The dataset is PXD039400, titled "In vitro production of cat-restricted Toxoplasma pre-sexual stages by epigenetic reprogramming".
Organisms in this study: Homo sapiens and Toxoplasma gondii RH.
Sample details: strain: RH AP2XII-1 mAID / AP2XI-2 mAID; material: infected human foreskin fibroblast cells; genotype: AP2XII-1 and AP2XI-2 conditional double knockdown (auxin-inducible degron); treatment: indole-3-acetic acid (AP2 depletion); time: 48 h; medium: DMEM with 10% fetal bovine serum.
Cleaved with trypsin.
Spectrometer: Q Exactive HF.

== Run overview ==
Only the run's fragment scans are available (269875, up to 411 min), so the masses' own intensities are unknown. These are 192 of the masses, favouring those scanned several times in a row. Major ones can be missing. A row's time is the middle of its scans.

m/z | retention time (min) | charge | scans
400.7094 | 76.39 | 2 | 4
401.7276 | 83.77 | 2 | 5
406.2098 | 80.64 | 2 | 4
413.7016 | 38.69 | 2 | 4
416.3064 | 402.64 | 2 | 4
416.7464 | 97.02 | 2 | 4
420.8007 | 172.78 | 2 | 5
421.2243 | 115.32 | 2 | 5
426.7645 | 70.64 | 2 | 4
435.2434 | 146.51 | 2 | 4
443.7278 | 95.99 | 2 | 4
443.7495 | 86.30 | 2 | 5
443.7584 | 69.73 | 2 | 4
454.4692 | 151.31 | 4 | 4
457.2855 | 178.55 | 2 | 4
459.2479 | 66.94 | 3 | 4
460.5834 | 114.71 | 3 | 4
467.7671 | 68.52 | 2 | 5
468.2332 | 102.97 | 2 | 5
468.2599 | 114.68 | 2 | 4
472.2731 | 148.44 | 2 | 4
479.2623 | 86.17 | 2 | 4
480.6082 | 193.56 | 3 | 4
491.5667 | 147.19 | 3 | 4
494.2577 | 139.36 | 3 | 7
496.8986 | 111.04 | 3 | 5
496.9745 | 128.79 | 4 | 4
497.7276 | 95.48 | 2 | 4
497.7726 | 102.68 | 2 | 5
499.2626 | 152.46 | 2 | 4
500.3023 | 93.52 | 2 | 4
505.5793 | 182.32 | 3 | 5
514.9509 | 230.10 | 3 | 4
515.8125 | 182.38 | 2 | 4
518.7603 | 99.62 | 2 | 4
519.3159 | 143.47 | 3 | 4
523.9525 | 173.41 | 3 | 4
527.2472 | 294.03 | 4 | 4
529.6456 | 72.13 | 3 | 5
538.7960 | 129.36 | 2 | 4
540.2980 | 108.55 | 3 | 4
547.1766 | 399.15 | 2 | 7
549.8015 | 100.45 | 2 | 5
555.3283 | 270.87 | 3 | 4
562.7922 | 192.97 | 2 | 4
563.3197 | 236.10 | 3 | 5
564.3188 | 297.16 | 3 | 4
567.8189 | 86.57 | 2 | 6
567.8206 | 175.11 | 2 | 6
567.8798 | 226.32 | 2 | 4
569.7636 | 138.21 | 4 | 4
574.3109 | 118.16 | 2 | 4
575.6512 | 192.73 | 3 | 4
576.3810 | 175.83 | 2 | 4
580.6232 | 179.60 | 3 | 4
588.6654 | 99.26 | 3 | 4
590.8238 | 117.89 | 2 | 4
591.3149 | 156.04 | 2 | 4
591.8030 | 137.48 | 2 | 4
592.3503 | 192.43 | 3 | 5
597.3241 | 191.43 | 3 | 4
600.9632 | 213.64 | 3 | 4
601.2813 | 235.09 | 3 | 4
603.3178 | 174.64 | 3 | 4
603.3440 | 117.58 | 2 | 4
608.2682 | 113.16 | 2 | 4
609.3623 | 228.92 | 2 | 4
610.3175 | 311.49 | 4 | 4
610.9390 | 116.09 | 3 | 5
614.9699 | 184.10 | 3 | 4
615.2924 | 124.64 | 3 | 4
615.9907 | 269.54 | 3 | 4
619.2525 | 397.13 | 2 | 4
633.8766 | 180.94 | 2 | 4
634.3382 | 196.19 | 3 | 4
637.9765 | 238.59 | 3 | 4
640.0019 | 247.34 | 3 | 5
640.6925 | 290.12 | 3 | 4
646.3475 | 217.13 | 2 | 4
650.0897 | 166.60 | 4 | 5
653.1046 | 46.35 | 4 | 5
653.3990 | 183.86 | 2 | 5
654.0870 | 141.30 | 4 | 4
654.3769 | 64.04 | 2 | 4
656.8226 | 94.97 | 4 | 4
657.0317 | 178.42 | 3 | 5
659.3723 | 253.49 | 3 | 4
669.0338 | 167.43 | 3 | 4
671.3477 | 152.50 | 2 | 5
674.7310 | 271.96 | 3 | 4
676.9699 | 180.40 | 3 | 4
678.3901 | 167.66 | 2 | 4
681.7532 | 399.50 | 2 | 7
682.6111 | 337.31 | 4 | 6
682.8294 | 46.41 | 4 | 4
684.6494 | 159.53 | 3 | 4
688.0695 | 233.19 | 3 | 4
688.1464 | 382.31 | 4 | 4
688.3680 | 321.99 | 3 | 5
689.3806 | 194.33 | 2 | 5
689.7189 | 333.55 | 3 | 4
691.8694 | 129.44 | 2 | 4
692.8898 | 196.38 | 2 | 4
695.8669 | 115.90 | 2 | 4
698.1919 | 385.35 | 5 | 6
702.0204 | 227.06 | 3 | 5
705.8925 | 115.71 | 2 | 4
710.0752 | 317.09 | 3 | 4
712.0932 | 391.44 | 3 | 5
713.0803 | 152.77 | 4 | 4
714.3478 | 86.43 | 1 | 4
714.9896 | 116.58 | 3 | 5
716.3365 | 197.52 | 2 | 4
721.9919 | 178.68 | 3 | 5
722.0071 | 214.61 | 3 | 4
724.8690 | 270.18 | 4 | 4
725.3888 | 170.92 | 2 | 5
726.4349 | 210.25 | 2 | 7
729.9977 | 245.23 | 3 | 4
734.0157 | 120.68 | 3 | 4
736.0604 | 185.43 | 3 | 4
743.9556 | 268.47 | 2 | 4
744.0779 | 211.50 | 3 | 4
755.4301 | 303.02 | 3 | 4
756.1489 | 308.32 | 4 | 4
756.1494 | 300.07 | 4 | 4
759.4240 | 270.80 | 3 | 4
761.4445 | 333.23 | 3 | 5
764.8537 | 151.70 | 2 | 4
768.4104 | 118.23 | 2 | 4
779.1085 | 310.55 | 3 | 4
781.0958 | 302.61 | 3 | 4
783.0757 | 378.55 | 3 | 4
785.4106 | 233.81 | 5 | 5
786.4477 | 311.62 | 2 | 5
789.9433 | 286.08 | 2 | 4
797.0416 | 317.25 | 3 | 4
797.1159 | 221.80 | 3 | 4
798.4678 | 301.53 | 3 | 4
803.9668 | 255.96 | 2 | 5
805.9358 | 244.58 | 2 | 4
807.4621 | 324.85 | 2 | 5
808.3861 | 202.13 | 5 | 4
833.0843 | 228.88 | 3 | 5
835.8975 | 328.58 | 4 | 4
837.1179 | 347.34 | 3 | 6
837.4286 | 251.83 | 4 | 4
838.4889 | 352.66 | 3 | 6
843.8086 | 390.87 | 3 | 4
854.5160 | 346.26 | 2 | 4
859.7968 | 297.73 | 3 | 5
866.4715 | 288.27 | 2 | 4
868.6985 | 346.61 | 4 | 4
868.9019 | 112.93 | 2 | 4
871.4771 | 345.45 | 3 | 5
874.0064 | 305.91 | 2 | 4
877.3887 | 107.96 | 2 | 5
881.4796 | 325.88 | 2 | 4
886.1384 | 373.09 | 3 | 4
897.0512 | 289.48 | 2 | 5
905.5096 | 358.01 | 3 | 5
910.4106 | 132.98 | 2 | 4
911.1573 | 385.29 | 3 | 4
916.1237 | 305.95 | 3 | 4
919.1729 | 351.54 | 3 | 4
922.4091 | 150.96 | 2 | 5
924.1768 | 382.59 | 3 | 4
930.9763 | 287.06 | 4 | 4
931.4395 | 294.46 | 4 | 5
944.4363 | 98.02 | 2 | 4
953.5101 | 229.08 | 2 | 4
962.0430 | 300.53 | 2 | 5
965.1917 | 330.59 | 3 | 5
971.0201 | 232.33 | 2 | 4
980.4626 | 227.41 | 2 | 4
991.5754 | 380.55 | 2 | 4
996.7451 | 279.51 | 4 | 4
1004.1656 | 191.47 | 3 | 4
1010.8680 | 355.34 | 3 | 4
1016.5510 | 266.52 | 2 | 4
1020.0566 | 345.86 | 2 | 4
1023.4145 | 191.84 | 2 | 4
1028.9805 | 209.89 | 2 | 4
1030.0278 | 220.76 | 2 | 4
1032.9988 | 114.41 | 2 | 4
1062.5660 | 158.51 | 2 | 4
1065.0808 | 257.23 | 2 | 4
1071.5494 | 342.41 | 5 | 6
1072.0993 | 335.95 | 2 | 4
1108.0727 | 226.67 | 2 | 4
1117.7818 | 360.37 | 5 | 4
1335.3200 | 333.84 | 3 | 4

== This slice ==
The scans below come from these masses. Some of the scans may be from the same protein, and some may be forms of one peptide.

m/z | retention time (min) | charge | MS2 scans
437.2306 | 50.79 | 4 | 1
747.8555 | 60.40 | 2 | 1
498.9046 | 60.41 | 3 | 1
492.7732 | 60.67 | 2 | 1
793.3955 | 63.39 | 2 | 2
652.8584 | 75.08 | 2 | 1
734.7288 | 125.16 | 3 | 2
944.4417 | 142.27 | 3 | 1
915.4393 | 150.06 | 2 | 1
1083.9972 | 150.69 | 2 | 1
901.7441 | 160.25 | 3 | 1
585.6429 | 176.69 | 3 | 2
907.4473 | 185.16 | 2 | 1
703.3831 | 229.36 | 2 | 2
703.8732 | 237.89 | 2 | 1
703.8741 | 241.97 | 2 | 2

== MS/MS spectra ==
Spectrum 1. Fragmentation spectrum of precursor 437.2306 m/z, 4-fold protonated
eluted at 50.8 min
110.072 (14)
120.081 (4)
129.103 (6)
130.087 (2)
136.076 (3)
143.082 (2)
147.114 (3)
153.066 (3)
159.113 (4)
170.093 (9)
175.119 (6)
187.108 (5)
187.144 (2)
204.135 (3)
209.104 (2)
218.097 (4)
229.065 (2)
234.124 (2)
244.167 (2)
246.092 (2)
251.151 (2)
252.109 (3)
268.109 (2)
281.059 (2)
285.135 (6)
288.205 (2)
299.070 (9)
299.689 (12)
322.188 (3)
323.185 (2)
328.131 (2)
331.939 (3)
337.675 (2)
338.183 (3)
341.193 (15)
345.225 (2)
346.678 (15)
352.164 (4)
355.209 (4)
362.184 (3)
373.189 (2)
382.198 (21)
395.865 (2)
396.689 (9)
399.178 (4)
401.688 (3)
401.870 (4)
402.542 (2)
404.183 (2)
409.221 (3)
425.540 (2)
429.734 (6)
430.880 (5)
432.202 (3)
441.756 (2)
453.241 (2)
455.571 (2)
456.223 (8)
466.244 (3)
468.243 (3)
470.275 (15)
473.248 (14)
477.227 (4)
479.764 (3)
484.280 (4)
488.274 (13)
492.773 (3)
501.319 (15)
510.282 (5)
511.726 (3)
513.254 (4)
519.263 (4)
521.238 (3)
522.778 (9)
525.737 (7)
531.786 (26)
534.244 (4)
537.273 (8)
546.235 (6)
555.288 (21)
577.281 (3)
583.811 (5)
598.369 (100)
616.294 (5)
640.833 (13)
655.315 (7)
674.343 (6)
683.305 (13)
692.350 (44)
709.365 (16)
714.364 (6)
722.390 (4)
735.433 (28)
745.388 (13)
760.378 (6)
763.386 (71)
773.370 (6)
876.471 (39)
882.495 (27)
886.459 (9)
Candidate: NTIHNFHFHPTRPK
Confidence in the match: 0.99
Peak labels: 110.072 immonium H, 120.081 immonium F, 129.103 y1-H2O, 130.087 y1-NH3, 147.114 y1, 244.167 y2, 299.689 y5^2+, 355.209 int PTR, 399.178 int HNF, 432.202 int FHF, 441.756 y7^2+, 466.244 b4, 473.248 y11^3+, 501.319 y4, 510.282 y8^2+, 583.811 y9^2+, 598.369 y5, 640.833 y10^2+, 709.365 y11^2+, 735.433 y6, 882.495 y7

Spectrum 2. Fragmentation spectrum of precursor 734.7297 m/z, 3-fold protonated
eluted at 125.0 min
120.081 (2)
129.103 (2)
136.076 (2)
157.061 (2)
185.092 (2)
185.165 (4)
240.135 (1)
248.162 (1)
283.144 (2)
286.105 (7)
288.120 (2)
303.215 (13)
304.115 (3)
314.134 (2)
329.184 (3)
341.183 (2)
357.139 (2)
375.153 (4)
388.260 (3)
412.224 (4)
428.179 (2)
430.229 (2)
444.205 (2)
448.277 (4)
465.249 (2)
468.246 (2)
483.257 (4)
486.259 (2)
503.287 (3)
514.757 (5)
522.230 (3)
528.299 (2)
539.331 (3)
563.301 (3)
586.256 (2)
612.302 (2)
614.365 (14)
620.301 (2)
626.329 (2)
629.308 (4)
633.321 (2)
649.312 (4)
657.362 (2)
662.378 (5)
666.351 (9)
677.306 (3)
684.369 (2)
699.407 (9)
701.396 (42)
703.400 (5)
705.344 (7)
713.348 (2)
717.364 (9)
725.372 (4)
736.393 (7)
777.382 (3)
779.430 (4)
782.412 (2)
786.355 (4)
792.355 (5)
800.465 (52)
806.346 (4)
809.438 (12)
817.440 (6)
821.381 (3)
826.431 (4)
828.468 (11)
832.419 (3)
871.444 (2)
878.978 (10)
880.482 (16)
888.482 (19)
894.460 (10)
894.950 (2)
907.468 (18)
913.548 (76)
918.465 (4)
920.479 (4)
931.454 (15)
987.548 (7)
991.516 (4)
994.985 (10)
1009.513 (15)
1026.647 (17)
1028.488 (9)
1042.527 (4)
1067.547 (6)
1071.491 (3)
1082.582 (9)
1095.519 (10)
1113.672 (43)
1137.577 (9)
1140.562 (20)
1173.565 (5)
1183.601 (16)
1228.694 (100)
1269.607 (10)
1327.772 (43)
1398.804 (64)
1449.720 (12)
Candidate: SSEAATGTVAVDSIIVSPVDKR
Confidence in the match: 0.99
Peak labels: 157.061 b2-H2O, 185.092 int SP, 286.105 b3-H2O, 288.120 int SEA, 303.215 y2, 304.115 b3, 329.184 int GTVA, 357.139 b4-H2O, 375.153 b4, 428.179 b5-H2O, 448.277 y8-H2O^2+, 586.256 b7-H2O, 614.365 y5, 684.369 y6-NH3, 701.396 y6, 800.465 y7, 828.468 y16^2+, 913.548 y8, 1026.647 y9, 1071.491 b12-H2O, 1113.672 y10, 1228.694 y11, 1327.772 y12, 1398.804 y13

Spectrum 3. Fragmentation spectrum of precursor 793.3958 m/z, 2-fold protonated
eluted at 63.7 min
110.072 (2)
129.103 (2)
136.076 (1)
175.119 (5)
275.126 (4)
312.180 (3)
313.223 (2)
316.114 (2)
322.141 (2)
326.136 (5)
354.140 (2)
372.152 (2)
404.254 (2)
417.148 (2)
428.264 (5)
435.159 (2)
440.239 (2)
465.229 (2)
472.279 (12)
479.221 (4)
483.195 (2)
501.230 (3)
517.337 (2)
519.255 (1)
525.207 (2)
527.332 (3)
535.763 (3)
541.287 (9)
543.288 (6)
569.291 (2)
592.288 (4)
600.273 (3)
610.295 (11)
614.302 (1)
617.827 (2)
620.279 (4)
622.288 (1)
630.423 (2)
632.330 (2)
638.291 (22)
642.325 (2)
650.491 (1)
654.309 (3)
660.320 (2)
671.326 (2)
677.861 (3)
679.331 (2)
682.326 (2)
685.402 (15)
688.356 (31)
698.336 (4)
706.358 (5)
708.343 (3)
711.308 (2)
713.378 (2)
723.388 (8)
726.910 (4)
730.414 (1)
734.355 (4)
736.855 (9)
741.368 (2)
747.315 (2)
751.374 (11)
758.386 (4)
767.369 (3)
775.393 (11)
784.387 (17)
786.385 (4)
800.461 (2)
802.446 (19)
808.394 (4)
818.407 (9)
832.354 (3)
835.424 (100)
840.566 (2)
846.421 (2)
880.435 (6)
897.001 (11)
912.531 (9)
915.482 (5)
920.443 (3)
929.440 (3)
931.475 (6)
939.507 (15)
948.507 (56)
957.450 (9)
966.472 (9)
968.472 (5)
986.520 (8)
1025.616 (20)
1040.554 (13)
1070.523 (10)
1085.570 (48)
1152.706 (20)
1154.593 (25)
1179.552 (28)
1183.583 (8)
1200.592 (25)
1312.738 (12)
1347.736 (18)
Candidate: LGNTDHIFFTQHR
Confidence in the match: 0.99
Peak labels: 110.072 immonium H, 175.119 y1, 312.180 y2, 354.140 int TDH, 440.239 y3, 501.230 b5, 541.287 y4, 543.288 y8^2+, 592.288 y9-NH3^2+, 610.295 a6, 620.279 b6-H2O, 638.291 b6, 642.325 y10-H2O^2+, 671.326 y5-NH3, 688.356 y5, 708.343 y11^2+, 734.355 b7-NH3, 736.855 y12^2+, 751.374 b7, 784.387 parent-H2O^2+, 818.407 y6-NH3, 835.424 y6, 880.435 b8-H2O, 931.475 y7-NH3, 948.507 y7, 1085.570 y8, 1183.583 y9-NH3, 1200.592 y9

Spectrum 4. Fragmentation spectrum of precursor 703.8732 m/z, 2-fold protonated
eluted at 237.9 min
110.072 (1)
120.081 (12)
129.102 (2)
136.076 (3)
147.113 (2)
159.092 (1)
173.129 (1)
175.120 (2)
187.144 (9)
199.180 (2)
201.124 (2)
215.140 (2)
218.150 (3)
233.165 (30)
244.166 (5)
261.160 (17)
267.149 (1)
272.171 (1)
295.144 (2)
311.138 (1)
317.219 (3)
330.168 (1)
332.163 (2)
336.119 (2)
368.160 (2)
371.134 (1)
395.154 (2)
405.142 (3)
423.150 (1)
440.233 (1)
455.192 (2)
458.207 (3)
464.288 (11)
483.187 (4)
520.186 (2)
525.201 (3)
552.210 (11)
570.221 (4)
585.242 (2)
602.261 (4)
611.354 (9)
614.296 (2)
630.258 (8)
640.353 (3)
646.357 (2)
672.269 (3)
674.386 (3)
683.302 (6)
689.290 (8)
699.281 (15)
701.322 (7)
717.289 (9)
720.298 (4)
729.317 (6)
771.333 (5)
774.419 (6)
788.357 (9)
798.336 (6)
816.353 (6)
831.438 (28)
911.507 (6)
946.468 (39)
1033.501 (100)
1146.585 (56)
Candidate: FLLSN[Deamidated]GYFFVAK
Confidence in the match: 0.99
Peak labels: 120.081 immonium F, 129.102 y1-H2O, 136.076 immonium Y, 147.113 y1, 201.124 y2-NH3, 218.150 y2, 233.165 a2, 261.160 b2, 267.149 int FF-CO, 295.144 int FF, 311.138 int YF, 317.219 y3, 336.119 int N[Deamidated]GY, 368.160 int GYF, 423.150 int SN[Deamidated]GY, 458.207 int YFF, 464.288 y4, 483.187 int N[Deamidated]GYF, 611.354 y5, 774.419 y6, 831.438 y7, 946.468 y8, 1033.501 y9, 1146.585 y10

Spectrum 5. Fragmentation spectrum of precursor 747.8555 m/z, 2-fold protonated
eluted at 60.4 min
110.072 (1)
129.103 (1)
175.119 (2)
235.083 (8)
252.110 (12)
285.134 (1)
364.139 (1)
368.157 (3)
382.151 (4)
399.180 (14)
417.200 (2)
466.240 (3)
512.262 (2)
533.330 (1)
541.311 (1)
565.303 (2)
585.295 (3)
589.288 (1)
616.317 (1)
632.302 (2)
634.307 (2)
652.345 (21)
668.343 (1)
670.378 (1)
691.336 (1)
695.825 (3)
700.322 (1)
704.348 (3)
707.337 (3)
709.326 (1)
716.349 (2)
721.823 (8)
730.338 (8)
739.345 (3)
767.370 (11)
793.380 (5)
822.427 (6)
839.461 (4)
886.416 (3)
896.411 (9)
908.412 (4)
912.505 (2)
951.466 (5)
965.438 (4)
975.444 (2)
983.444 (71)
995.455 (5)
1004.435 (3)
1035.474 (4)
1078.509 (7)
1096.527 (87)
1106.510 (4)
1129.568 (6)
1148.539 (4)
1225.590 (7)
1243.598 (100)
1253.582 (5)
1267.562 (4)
Candidate: NHFISEDSAATFR
Confidence in the match: 0.99
Peak labels: 110.072 immonium H, 175.119 y1, 235.083 b2-NH3, 252.110 b2, 285.134 int HF, 382.151 b3-NH3, 399.180 b3, 512.262 b4, 652.345 y6, 739.345 parent-NH3^2+, 767.370 y7, 896.411 y8, 965.438 y9-H2O, 983.444 y9, 1078.509 y10-H2O, 1096.527 y10, 1225.590 y11-H2O, 1243.598 y11

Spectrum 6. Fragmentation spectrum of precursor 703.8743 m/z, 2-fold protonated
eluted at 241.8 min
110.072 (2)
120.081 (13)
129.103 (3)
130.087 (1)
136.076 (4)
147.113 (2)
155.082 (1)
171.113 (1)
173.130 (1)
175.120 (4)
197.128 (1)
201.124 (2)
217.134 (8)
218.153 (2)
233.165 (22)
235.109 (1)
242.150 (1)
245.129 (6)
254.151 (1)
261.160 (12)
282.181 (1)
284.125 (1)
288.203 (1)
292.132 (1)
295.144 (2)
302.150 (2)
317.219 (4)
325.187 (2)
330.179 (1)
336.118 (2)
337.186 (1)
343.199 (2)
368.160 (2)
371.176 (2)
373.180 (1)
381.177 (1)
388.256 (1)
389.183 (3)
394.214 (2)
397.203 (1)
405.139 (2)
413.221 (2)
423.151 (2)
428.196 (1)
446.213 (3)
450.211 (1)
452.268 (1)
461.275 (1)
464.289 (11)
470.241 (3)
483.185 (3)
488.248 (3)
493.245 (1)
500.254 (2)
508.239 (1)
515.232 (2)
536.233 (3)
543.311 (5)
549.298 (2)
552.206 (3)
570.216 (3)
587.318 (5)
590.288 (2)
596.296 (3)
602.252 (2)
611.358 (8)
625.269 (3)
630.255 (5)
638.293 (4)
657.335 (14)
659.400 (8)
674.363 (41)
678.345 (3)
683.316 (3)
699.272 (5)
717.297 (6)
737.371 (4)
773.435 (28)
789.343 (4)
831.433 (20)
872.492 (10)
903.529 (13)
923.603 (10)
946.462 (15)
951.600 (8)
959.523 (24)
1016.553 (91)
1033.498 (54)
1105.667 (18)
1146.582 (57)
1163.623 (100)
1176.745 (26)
Same precursor as scan 4, but 4 min later. Recurring here: that scan's y2, y3, y4, y5, y7, y8, y9 and y10.
Candidate: FLLSN[Deamidated]GYFFVAK
Confidence in the match: 0.99
Peak labels: 120.081 immonium F, 129.103 y1-H2O, 130.087 y1-NH3, 136.076 immonium Y, 147.113 y1, 201.124 y2-NH3, 218.153 y2, 233.165 a2, 261.160 b2, 317.219 y3, 336.118 int N[Deamidated]GY, 368.160 int GYF, 394.214 int FFV, 423.151 int SN[Deamidated]GY, 461.275 b4, 464.289 y4, 483.185 int N[Deamidated]GYF, 508.239 y9-H2O^2+, 515.232 int GYFF, 611.358 y5, 831.433 y7, 946.462 y8, 1033.498 y9, 1146.582 y10

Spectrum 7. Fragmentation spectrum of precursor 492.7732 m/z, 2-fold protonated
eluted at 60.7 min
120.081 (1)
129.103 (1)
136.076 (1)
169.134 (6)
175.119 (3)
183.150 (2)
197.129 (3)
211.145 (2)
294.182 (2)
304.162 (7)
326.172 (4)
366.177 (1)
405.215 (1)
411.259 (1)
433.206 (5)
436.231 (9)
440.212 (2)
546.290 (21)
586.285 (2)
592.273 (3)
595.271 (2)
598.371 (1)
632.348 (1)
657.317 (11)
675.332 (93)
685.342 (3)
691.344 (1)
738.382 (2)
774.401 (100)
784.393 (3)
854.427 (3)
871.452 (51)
Candidate: LPVEIEER
Confidence in the match: 0.99
Peak labels: 169.134 int PV-CO, 175.119 y1, 183.150 a2, 197.129 int PV, 211.145 b2, 304.162 y2, 326.172 int PVE, 433.206 y3, 436.231 y7^2+, 546.290 y4, 657.317 y5-H2O, 675.332 y5, 774.401 y6, 854.427 y7-NH3, 871.452 y7

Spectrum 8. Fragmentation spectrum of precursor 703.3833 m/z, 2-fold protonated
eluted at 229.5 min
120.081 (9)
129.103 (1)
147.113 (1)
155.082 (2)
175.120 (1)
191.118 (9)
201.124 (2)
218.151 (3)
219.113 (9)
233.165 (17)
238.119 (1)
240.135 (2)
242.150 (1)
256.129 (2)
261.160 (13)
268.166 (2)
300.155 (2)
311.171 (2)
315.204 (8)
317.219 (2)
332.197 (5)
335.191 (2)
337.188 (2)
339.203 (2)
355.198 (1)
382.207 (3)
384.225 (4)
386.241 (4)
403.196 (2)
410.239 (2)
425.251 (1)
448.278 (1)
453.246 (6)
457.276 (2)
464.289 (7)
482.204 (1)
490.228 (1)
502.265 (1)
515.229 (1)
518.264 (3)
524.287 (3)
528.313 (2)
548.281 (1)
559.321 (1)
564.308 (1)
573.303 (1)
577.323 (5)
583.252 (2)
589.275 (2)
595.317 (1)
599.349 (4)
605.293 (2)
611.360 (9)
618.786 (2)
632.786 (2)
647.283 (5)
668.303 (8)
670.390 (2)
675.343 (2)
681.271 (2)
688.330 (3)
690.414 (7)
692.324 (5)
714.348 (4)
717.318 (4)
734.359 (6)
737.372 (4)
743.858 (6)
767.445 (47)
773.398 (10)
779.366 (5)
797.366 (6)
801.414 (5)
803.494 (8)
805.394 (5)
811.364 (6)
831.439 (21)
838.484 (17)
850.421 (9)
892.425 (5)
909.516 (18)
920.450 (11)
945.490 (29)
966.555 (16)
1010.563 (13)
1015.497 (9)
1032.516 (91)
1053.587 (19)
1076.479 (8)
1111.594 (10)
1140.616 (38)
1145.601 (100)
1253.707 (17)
Relative to scan 4, the neutral mass is about 0.98 Da lighter. The peaks in common include scan 4's b2, y1, y2, y3, y4, y5 and y7. Moved by the same mass: scan 4's y8 to 945.490, y9 to 1032.516, y10 to 1145.601.
Candidate: FLLSNGYFFVAK
Confidence in the match: 0.99
Peak labels: 120.081 immonium F, 129.103 y1-H2O, 147.113 y1, 201.124 y2-NH3, 218.151 y2, 233.165 a2, 261.160 b2, 317.219 y3, 464.289 y4, 482.204 int NGYF, 515.229 int GYFF, 573.303 y10^2+, 611.360 y5, 831.439 y7, 945.490 y8, 1015.497 y9-NH3, 1032.516 y9, 1145.601 y10

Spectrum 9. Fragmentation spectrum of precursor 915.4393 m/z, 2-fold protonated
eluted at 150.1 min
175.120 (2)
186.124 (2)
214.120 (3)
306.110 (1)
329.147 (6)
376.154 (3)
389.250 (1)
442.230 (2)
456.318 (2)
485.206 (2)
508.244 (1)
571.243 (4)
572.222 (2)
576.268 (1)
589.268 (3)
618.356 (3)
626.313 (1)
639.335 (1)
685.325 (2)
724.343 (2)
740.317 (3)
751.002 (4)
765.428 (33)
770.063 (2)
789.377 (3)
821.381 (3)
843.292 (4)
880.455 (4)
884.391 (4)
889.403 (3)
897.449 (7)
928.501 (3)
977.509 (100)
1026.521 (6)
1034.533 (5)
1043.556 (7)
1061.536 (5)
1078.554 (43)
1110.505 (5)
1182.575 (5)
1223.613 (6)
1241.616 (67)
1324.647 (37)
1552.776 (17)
Candidate: NVDLM[Oxidation]YTPDFGATITR
Confidence in the match: 0.99
Peak labels: 175.120 y1, 186.124 a2, 214.120 b2, 329.147 b3, 376.154 int DLM[Oxidation], 389.250 y3, 442.230 b4, 589.268 b5, 618.356 y6, 765.428 y7, 789.377 b7-CH4SO, 880.455 y8, 977.509 y9, 1061.536 y10-NH3, 1078.554 y10, 1223.613 y11-H2O, 1241.616 y11, 1552.776 y14-CH4SO

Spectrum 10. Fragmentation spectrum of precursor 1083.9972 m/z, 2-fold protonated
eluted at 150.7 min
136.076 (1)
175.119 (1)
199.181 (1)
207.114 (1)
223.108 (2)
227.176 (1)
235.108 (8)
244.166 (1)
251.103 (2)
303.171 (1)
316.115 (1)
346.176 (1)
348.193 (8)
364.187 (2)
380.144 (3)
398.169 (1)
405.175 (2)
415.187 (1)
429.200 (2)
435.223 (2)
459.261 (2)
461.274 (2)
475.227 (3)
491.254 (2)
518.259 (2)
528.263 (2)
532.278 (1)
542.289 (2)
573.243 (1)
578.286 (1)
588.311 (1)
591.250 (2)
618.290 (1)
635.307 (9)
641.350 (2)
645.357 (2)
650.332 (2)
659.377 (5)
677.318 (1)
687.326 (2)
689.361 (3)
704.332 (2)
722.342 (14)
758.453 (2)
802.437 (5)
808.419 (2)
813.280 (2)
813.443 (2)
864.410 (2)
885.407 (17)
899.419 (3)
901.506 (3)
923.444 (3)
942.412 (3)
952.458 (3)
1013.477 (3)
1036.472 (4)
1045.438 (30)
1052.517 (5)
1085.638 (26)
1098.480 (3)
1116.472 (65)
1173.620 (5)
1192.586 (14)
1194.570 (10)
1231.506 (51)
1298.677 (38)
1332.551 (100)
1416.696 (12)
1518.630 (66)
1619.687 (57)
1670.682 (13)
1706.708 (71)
Candidate: YAILSTWTDAC[Carbamidomethyl]YSGSGTASR
Confidence in the match: 0.99
Peak labels: 136.076 immonium Y, 175.119 y1, 199.181 int IL-CO, 207.114 a2, 223.108 int YS-CO, 227.176 int IL, 235.108 b2, 251.103 int YS, 348.193 b3, 461.274 b4, 491.254 y5, 578.286 y6, 618.290 y7-NH3, 635.307 y7, 704.332 y8-H2O, 722.342 y8, 885.407 y9, 1045.438 y10, 1116.472 y11, 1231.506 y12, 1332.551 y13, 1518.630 y14, 1619.687 y15, 1706.708 y16

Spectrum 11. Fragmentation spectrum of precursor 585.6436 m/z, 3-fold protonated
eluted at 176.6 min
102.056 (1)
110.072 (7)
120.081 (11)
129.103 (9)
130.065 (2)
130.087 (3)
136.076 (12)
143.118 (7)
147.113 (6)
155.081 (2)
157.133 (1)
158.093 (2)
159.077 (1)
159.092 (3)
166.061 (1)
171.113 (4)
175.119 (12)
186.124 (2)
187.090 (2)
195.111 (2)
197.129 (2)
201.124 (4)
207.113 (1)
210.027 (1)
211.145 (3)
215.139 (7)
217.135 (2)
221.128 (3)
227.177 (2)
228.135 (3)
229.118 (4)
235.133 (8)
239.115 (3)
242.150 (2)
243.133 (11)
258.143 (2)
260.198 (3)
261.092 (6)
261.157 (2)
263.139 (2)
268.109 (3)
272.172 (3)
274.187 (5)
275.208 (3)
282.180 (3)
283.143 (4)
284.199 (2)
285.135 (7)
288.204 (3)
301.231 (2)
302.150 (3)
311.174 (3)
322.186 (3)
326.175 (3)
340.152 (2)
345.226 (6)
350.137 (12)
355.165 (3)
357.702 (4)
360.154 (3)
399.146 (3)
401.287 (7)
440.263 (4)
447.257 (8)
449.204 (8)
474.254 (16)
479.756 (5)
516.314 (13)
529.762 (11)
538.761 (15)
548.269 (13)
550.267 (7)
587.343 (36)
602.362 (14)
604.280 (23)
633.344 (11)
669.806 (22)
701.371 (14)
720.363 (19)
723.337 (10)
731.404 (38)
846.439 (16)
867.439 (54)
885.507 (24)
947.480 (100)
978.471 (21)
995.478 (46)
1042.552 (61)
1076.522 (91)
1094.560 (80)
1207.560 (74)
Candidate: LVADYVVQFSWGDKK
Confidence in the match: 0.99
Peak labels: 120.081 immonium F, 129.103 y1-H2O, 130.087 y1-NH3, 136.076 immonium Y, 147.113 y1, 159.092 immonium W, 275.208 y2, 284.199 b3, 350.137 int ADY, 447.257 y4, 449.204 int VADY, 633.344 y5, 720.363 y6, 867.439 y7, 978.471 y8-NH3, 995.478 y8, 1094.560 y9
Probably co-isolated: GLLEMMETDEKEGLR/3 at m/z 584.28, with 171.113 b2, 175.119 y1, 288.204 y2, 345.226 y3, 602.362 y5, 731.404 y6, 846.439 y7, 947.480 y8, 1076.522 y9, 1207.560 y10

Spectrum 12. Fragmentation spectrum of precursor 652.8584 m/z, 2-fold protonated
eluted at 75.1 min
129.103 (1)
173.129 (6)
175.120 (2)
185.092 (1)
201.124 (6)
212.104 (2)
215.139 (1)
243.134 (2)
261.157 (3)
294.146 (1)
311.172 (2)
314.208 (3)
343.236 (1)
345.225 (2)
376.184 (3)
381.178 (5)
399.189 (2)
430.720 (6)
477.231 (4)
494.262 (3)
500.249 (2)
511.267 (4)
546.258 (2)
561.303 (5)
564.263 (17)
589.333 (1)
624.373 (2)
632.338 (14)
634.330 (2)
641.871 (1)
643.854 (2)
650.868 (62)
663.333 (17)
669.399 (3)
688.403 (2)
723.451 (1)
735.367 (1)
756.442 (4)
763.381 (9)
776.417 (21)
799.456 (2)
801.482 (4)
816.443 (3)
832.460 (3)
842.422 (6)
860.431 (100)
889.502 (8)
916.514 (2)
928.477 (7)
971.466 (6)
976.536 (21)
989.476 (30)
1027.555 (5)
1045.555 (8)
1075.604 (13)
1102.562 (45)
Candidate: QTVSLLVSTDGGK
Confidence in the match: 0.99
Peak labels: 129.103 y1-H2O, 212.104 b2-H2O, 261.157 y3, 311.172 b3-H2O, 314.208 int SLL, 376.184 y4, 399.189 b4-NH3, 477.231 y5, 546.258 y6-H2O, 564.263 y6, 624.373 b6-H2O, 643.854 parent-H2O^2+, 663.333 y7, 776.417 y8, 889.502 y9, 976.536 y10, 1075.604 y11

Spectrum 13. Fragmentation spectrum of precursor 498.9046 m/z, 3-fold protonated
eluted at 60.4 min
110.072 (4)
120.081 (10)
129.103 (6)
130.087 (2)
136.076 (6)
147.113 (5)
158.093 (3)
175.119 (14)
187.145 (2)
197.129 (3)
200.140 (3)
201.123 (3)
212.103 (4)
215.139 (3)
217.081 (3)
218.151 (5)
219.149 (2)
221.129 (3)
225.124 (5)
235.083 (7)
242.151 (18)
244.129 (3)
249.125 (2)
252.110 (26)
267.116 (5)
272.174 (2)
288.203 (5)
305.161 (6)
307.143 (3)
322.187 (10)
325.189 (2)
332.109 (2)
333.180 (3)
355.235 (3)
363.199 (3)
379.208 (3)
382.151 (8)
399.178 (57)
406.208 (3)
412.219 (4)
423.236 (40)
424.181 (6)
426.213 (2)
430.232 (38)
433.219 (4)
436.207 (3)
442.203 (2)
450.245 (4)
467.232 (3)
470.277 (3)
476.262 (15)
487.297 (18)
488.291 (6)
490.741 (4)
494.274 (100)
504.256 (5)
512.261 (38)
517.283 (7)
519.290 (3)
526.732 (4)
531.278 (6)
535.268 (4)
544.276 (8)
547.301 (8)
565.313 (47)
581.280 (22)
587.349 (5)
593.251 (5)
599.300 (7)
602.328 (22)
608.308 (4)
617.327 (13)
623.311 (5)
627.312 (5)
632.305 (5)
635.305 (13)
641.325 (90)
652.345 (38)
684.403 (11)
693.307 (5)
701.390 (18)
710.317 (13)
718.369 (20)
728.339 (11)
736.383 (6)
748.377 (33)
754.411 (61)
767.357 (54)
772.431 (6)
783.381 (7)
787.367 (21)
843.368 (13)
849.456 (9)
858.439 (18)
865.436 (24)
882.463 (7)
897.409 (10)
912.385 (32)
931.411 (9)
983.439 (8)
The same neutral mass as scan 5, in a different charge state and at about the same time. Shared peaks include scan 5's b2, b3, b4, y1, y6, y7 and y9.
Candidate: NHFISEDSAATFR
Confidence in the match: 0.99
Peak labels: 110.072 immonium H, 120.081 immonium F, 158.093 y1-NH3, 175.119 y1, 201.123 int IS, 217.081 int SE, 221.129 int TF-CO, 235.083 b2-NH3, 244.129 int AAT, 249.125 int TF, 252.110 b2, 305.161 y2-NH3, 322.187 y2, 332.109 int SED, 382.151 b3-NH3, 399.178 b3, 406.208 y3-NH3, 423.236 y3, 476.262 y4-H2O, 494.274 y4, 512.261 b4, 547.301 y5-H2O, 565.313 y5, 581.280 b5-H2O, 599.300 b5, 635.305 y6-NH3, 652.345 y6, 710.317 b6-H2O, 728.339 b6, 767.357 y7, 843.368 b7, 912.385 b8-H2O, 983.439 y9

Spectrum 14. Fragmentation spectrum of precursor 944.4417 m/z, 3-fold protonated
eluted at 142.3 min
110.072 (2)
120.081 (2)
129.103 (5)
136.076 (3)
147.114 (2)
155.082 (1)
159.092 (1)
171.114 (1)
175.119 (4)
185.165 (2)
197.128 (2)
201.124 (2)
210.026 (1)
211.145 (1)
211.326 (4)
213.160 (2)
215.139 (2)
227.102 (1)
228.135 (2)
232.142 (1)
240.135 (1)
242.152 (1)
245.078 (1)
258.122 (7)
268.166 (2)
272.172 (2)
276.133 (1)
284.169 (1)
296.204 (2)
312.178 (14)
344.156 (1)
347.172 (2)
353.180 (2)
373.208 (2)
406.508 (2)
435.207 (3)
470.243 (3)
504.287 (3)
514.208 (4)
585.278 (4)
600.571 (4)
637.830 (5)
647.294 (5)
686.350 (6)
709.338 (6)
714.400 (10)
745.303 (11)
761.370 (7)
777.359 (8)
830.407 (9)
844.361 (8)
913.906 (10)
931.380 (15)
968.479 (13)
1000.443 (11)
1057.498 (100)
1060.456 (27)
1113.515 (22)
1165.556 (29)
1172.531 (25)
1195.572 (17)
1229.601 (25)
Candidate: KVSVSEVSFDSHIEDIQWC[Carbamidomethyl]GTDHR
Confidence in the match: 0.90
Peak labels: 110.072 immonium H, 120.081 immonium F, 159.092 immonium W, 175.119 y1, 211.145 b2-NH3, 242.152 b5-H2O^2+, 312.178 y2, 373.208 int VSVS, 585.278 y5, 745.303 y6, 830.407 b15^2+, 931.380 y7, 1165.556 b11, 1172.531 y9

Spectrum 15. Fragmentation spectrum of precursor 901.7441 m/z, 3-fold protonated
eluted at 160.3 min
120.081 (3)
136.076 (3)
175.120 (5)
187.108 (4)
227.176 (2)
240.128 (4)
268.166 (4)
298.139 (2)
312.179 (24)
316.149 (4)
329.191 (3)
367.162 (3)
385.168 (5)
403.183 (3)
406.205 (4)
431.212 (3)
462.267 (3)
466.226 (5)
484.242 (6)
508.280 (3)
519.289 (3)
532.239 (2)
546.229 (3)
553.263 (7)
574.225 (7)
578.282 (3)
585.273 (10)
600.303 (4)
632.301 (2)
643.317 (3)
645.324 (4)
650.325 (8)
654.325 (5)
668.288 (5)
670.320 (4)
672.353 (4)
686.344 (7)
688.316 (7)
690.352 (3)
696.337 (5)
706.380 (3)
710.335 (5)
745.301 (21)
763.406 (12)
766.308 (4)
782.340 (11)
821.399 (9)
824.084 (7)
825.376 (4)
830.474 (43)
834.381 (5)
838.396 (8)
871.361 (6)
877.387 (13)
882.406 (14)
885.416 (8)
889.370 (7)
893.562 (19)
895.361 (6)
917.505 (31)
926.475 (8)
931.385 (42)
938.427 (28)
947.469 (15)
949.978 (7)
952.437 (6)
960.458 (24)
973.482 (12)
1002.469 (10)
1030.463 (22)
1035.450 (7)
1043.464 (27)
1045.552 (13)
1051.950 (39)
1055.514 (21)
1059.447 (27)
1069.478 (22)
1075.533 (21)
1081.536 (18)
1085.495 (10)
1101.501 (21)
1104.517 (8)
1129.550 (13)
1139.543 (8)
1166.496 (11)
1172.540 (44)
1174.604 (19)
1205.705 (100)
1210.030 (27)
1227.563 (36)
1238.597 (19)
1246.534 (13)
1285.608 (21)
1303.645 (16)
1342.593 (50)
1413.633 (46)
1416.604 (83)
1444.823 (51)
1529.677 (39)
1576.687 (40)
Relative to scan 14, the neutral mass is about 128.09 Da lighter. The peaks in common include scan 14's y1, y2, y5, y6, y7 and y9.
Candidate: VSVSEVSFDSHIEDIQWC[Carbamidomethyl]GTDHR
Confidence in the match: 0.99
Peak labels: 120.081 immonium F, 175.120 y1, 187.108 b2, 268.166 b3-H2O, 298.139 int VSE-H2O, 312.179 y2, 316.149 int VSE, 403.183 int SVSE, 484.242 b5-H2O, 585.273 y5, 745.301 y6, 825.376 y13-NH3^2+, 877.387 y14^2+, 931.385 y7, 1051.950 y17^2+, 1059.447 y8, 1101.501 y18^2+, 1172.540 y9, 1416.604 y11, 1529.677 y12

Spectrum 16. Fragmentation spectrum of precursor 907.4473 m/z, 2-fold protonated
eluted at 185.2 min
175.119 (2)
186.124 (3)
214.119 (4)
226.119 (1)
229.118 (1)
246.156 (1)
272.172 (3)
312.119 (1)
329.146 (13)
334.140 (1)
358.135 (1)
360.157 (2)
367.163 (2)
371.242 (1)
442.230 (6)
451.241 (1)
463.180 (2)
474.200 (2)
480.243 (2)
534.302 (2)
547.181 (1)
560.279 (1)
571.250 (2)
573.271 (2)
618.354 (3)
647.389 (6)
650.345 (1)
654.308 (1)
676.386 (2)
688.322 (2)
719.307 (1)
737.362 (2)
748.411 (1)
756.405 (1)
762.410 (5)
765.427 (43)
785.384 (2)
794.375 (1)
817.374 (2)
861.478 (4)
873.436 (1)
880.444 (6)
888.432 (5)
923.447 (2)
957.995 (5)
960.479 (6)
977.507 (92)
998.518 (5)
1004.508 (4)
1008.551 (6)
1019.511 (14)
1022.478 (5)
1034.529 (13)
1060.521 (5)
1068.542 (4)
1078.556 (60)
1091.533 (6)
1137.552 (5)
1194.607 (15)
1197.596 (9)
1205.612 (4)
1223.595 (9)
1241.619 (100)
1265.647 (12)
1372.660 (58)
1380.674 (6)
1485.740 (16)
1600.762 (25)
Compared with scan 9, the neutral mass is about 15.98 Da lighter. Shared peaks include scan 9's b3, b4, y1, y6, y7, y9, y10 and y11. Shifted by that mass: that scan's b5 to 573.271.
Candidate: NVDLMYTPDFGATITR
Confidence in the match: 0.99
Peak labels: 175.119 y1, 186.124 a2, 214.119 b2, 229.118 int DL, 312.119 b3-NH3, 329.146 b3, 360.157 int DLM, 371.242 y3-H2O, 442.230 b4, 573.271 b5, 618.354 y6, 719.307 b6-NH3, 765.427 y7, 960.479 y9-NH3, 977.507 y9, 1078.556 y10, 1241.619 y11, 1372.660 y12, 1485.740 y13, 1600.762 y14

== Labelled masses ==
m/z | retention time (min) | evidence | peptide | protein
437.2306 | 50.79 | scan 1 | NTIHNFHFHPTRPK | Sortilin (A0A125YTK3)
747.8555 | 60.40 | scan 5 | NHFISEDSAATFR | Sortilin (A0A125YTK3)
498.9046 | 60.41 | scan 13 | NHFISEDSAATFR | Sortilin (A0A125YTK3)
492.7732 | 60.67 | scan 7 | LPVEIEER | Sortilin (A0A125YTK3)
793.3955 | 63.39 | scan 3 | LGNTDHIFFTQHR | Sortilin (A0A125YTK3)
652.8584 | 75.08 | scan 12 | QTVSLLVSTDGGK | Sortilin (A0A125YTK3)
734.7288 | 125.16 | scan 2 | SSEAATGTVAVDSIIVSPVDKR | Sortilin (A0A125YTK3)
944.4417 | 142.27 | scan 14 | KVSVSEVSFDSHIEDIQWC[Carbamidomethyl]GTDHR | Sortilin (A0A125YTK3)
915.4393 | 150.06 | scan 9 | NVDLM[Oxidation]YTPDFGATITR | Sortilin (A0A125YTK3)
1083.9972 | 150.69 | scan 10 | YAILSTWTDAC[Carbamidomethyl]YSGSGTASR | Sortilin (A0A125YTK3)
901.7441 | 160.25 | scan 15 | VSVSEVSFDSHIEDIQWC[Carbamidomethyl]GTDHR | Sortilin (A0A125YTK3)
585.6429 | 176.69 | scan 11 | LVADYVVQFSWGDKK | Sortilin (A0A125YTK3)
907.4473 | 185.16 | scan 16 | NVDLMYTPDFGATITR | Sortilin (A0A125YTK3)
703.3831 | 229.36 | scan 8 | FLLSNGYFFVAK | Sortilin (A0A125YTK3)
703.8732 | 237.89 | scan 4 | FLLSN[Deamidated]GYFFVAK | Sortilin (A0A125YTK3)
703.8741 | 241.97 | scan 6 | FLLSN[Deamidated]GYFFVAK | Sortilin (A0A125YTK3)

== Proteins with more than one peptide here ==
- Scans 1, 2, 3, 4, 5, 6, 7, 8, 9, 10, 11, 12, 13, 14, 15 and 16: 12 peptides of Sortilin (TGVEG_290160, A0A125YTK3, Toxoplasma gondii). These scans cover residues 130-153, 183-204, 214-226, 232-265, 288-315, 330-345, 353-364, 371-383 and 390-397 of its 1033 residues.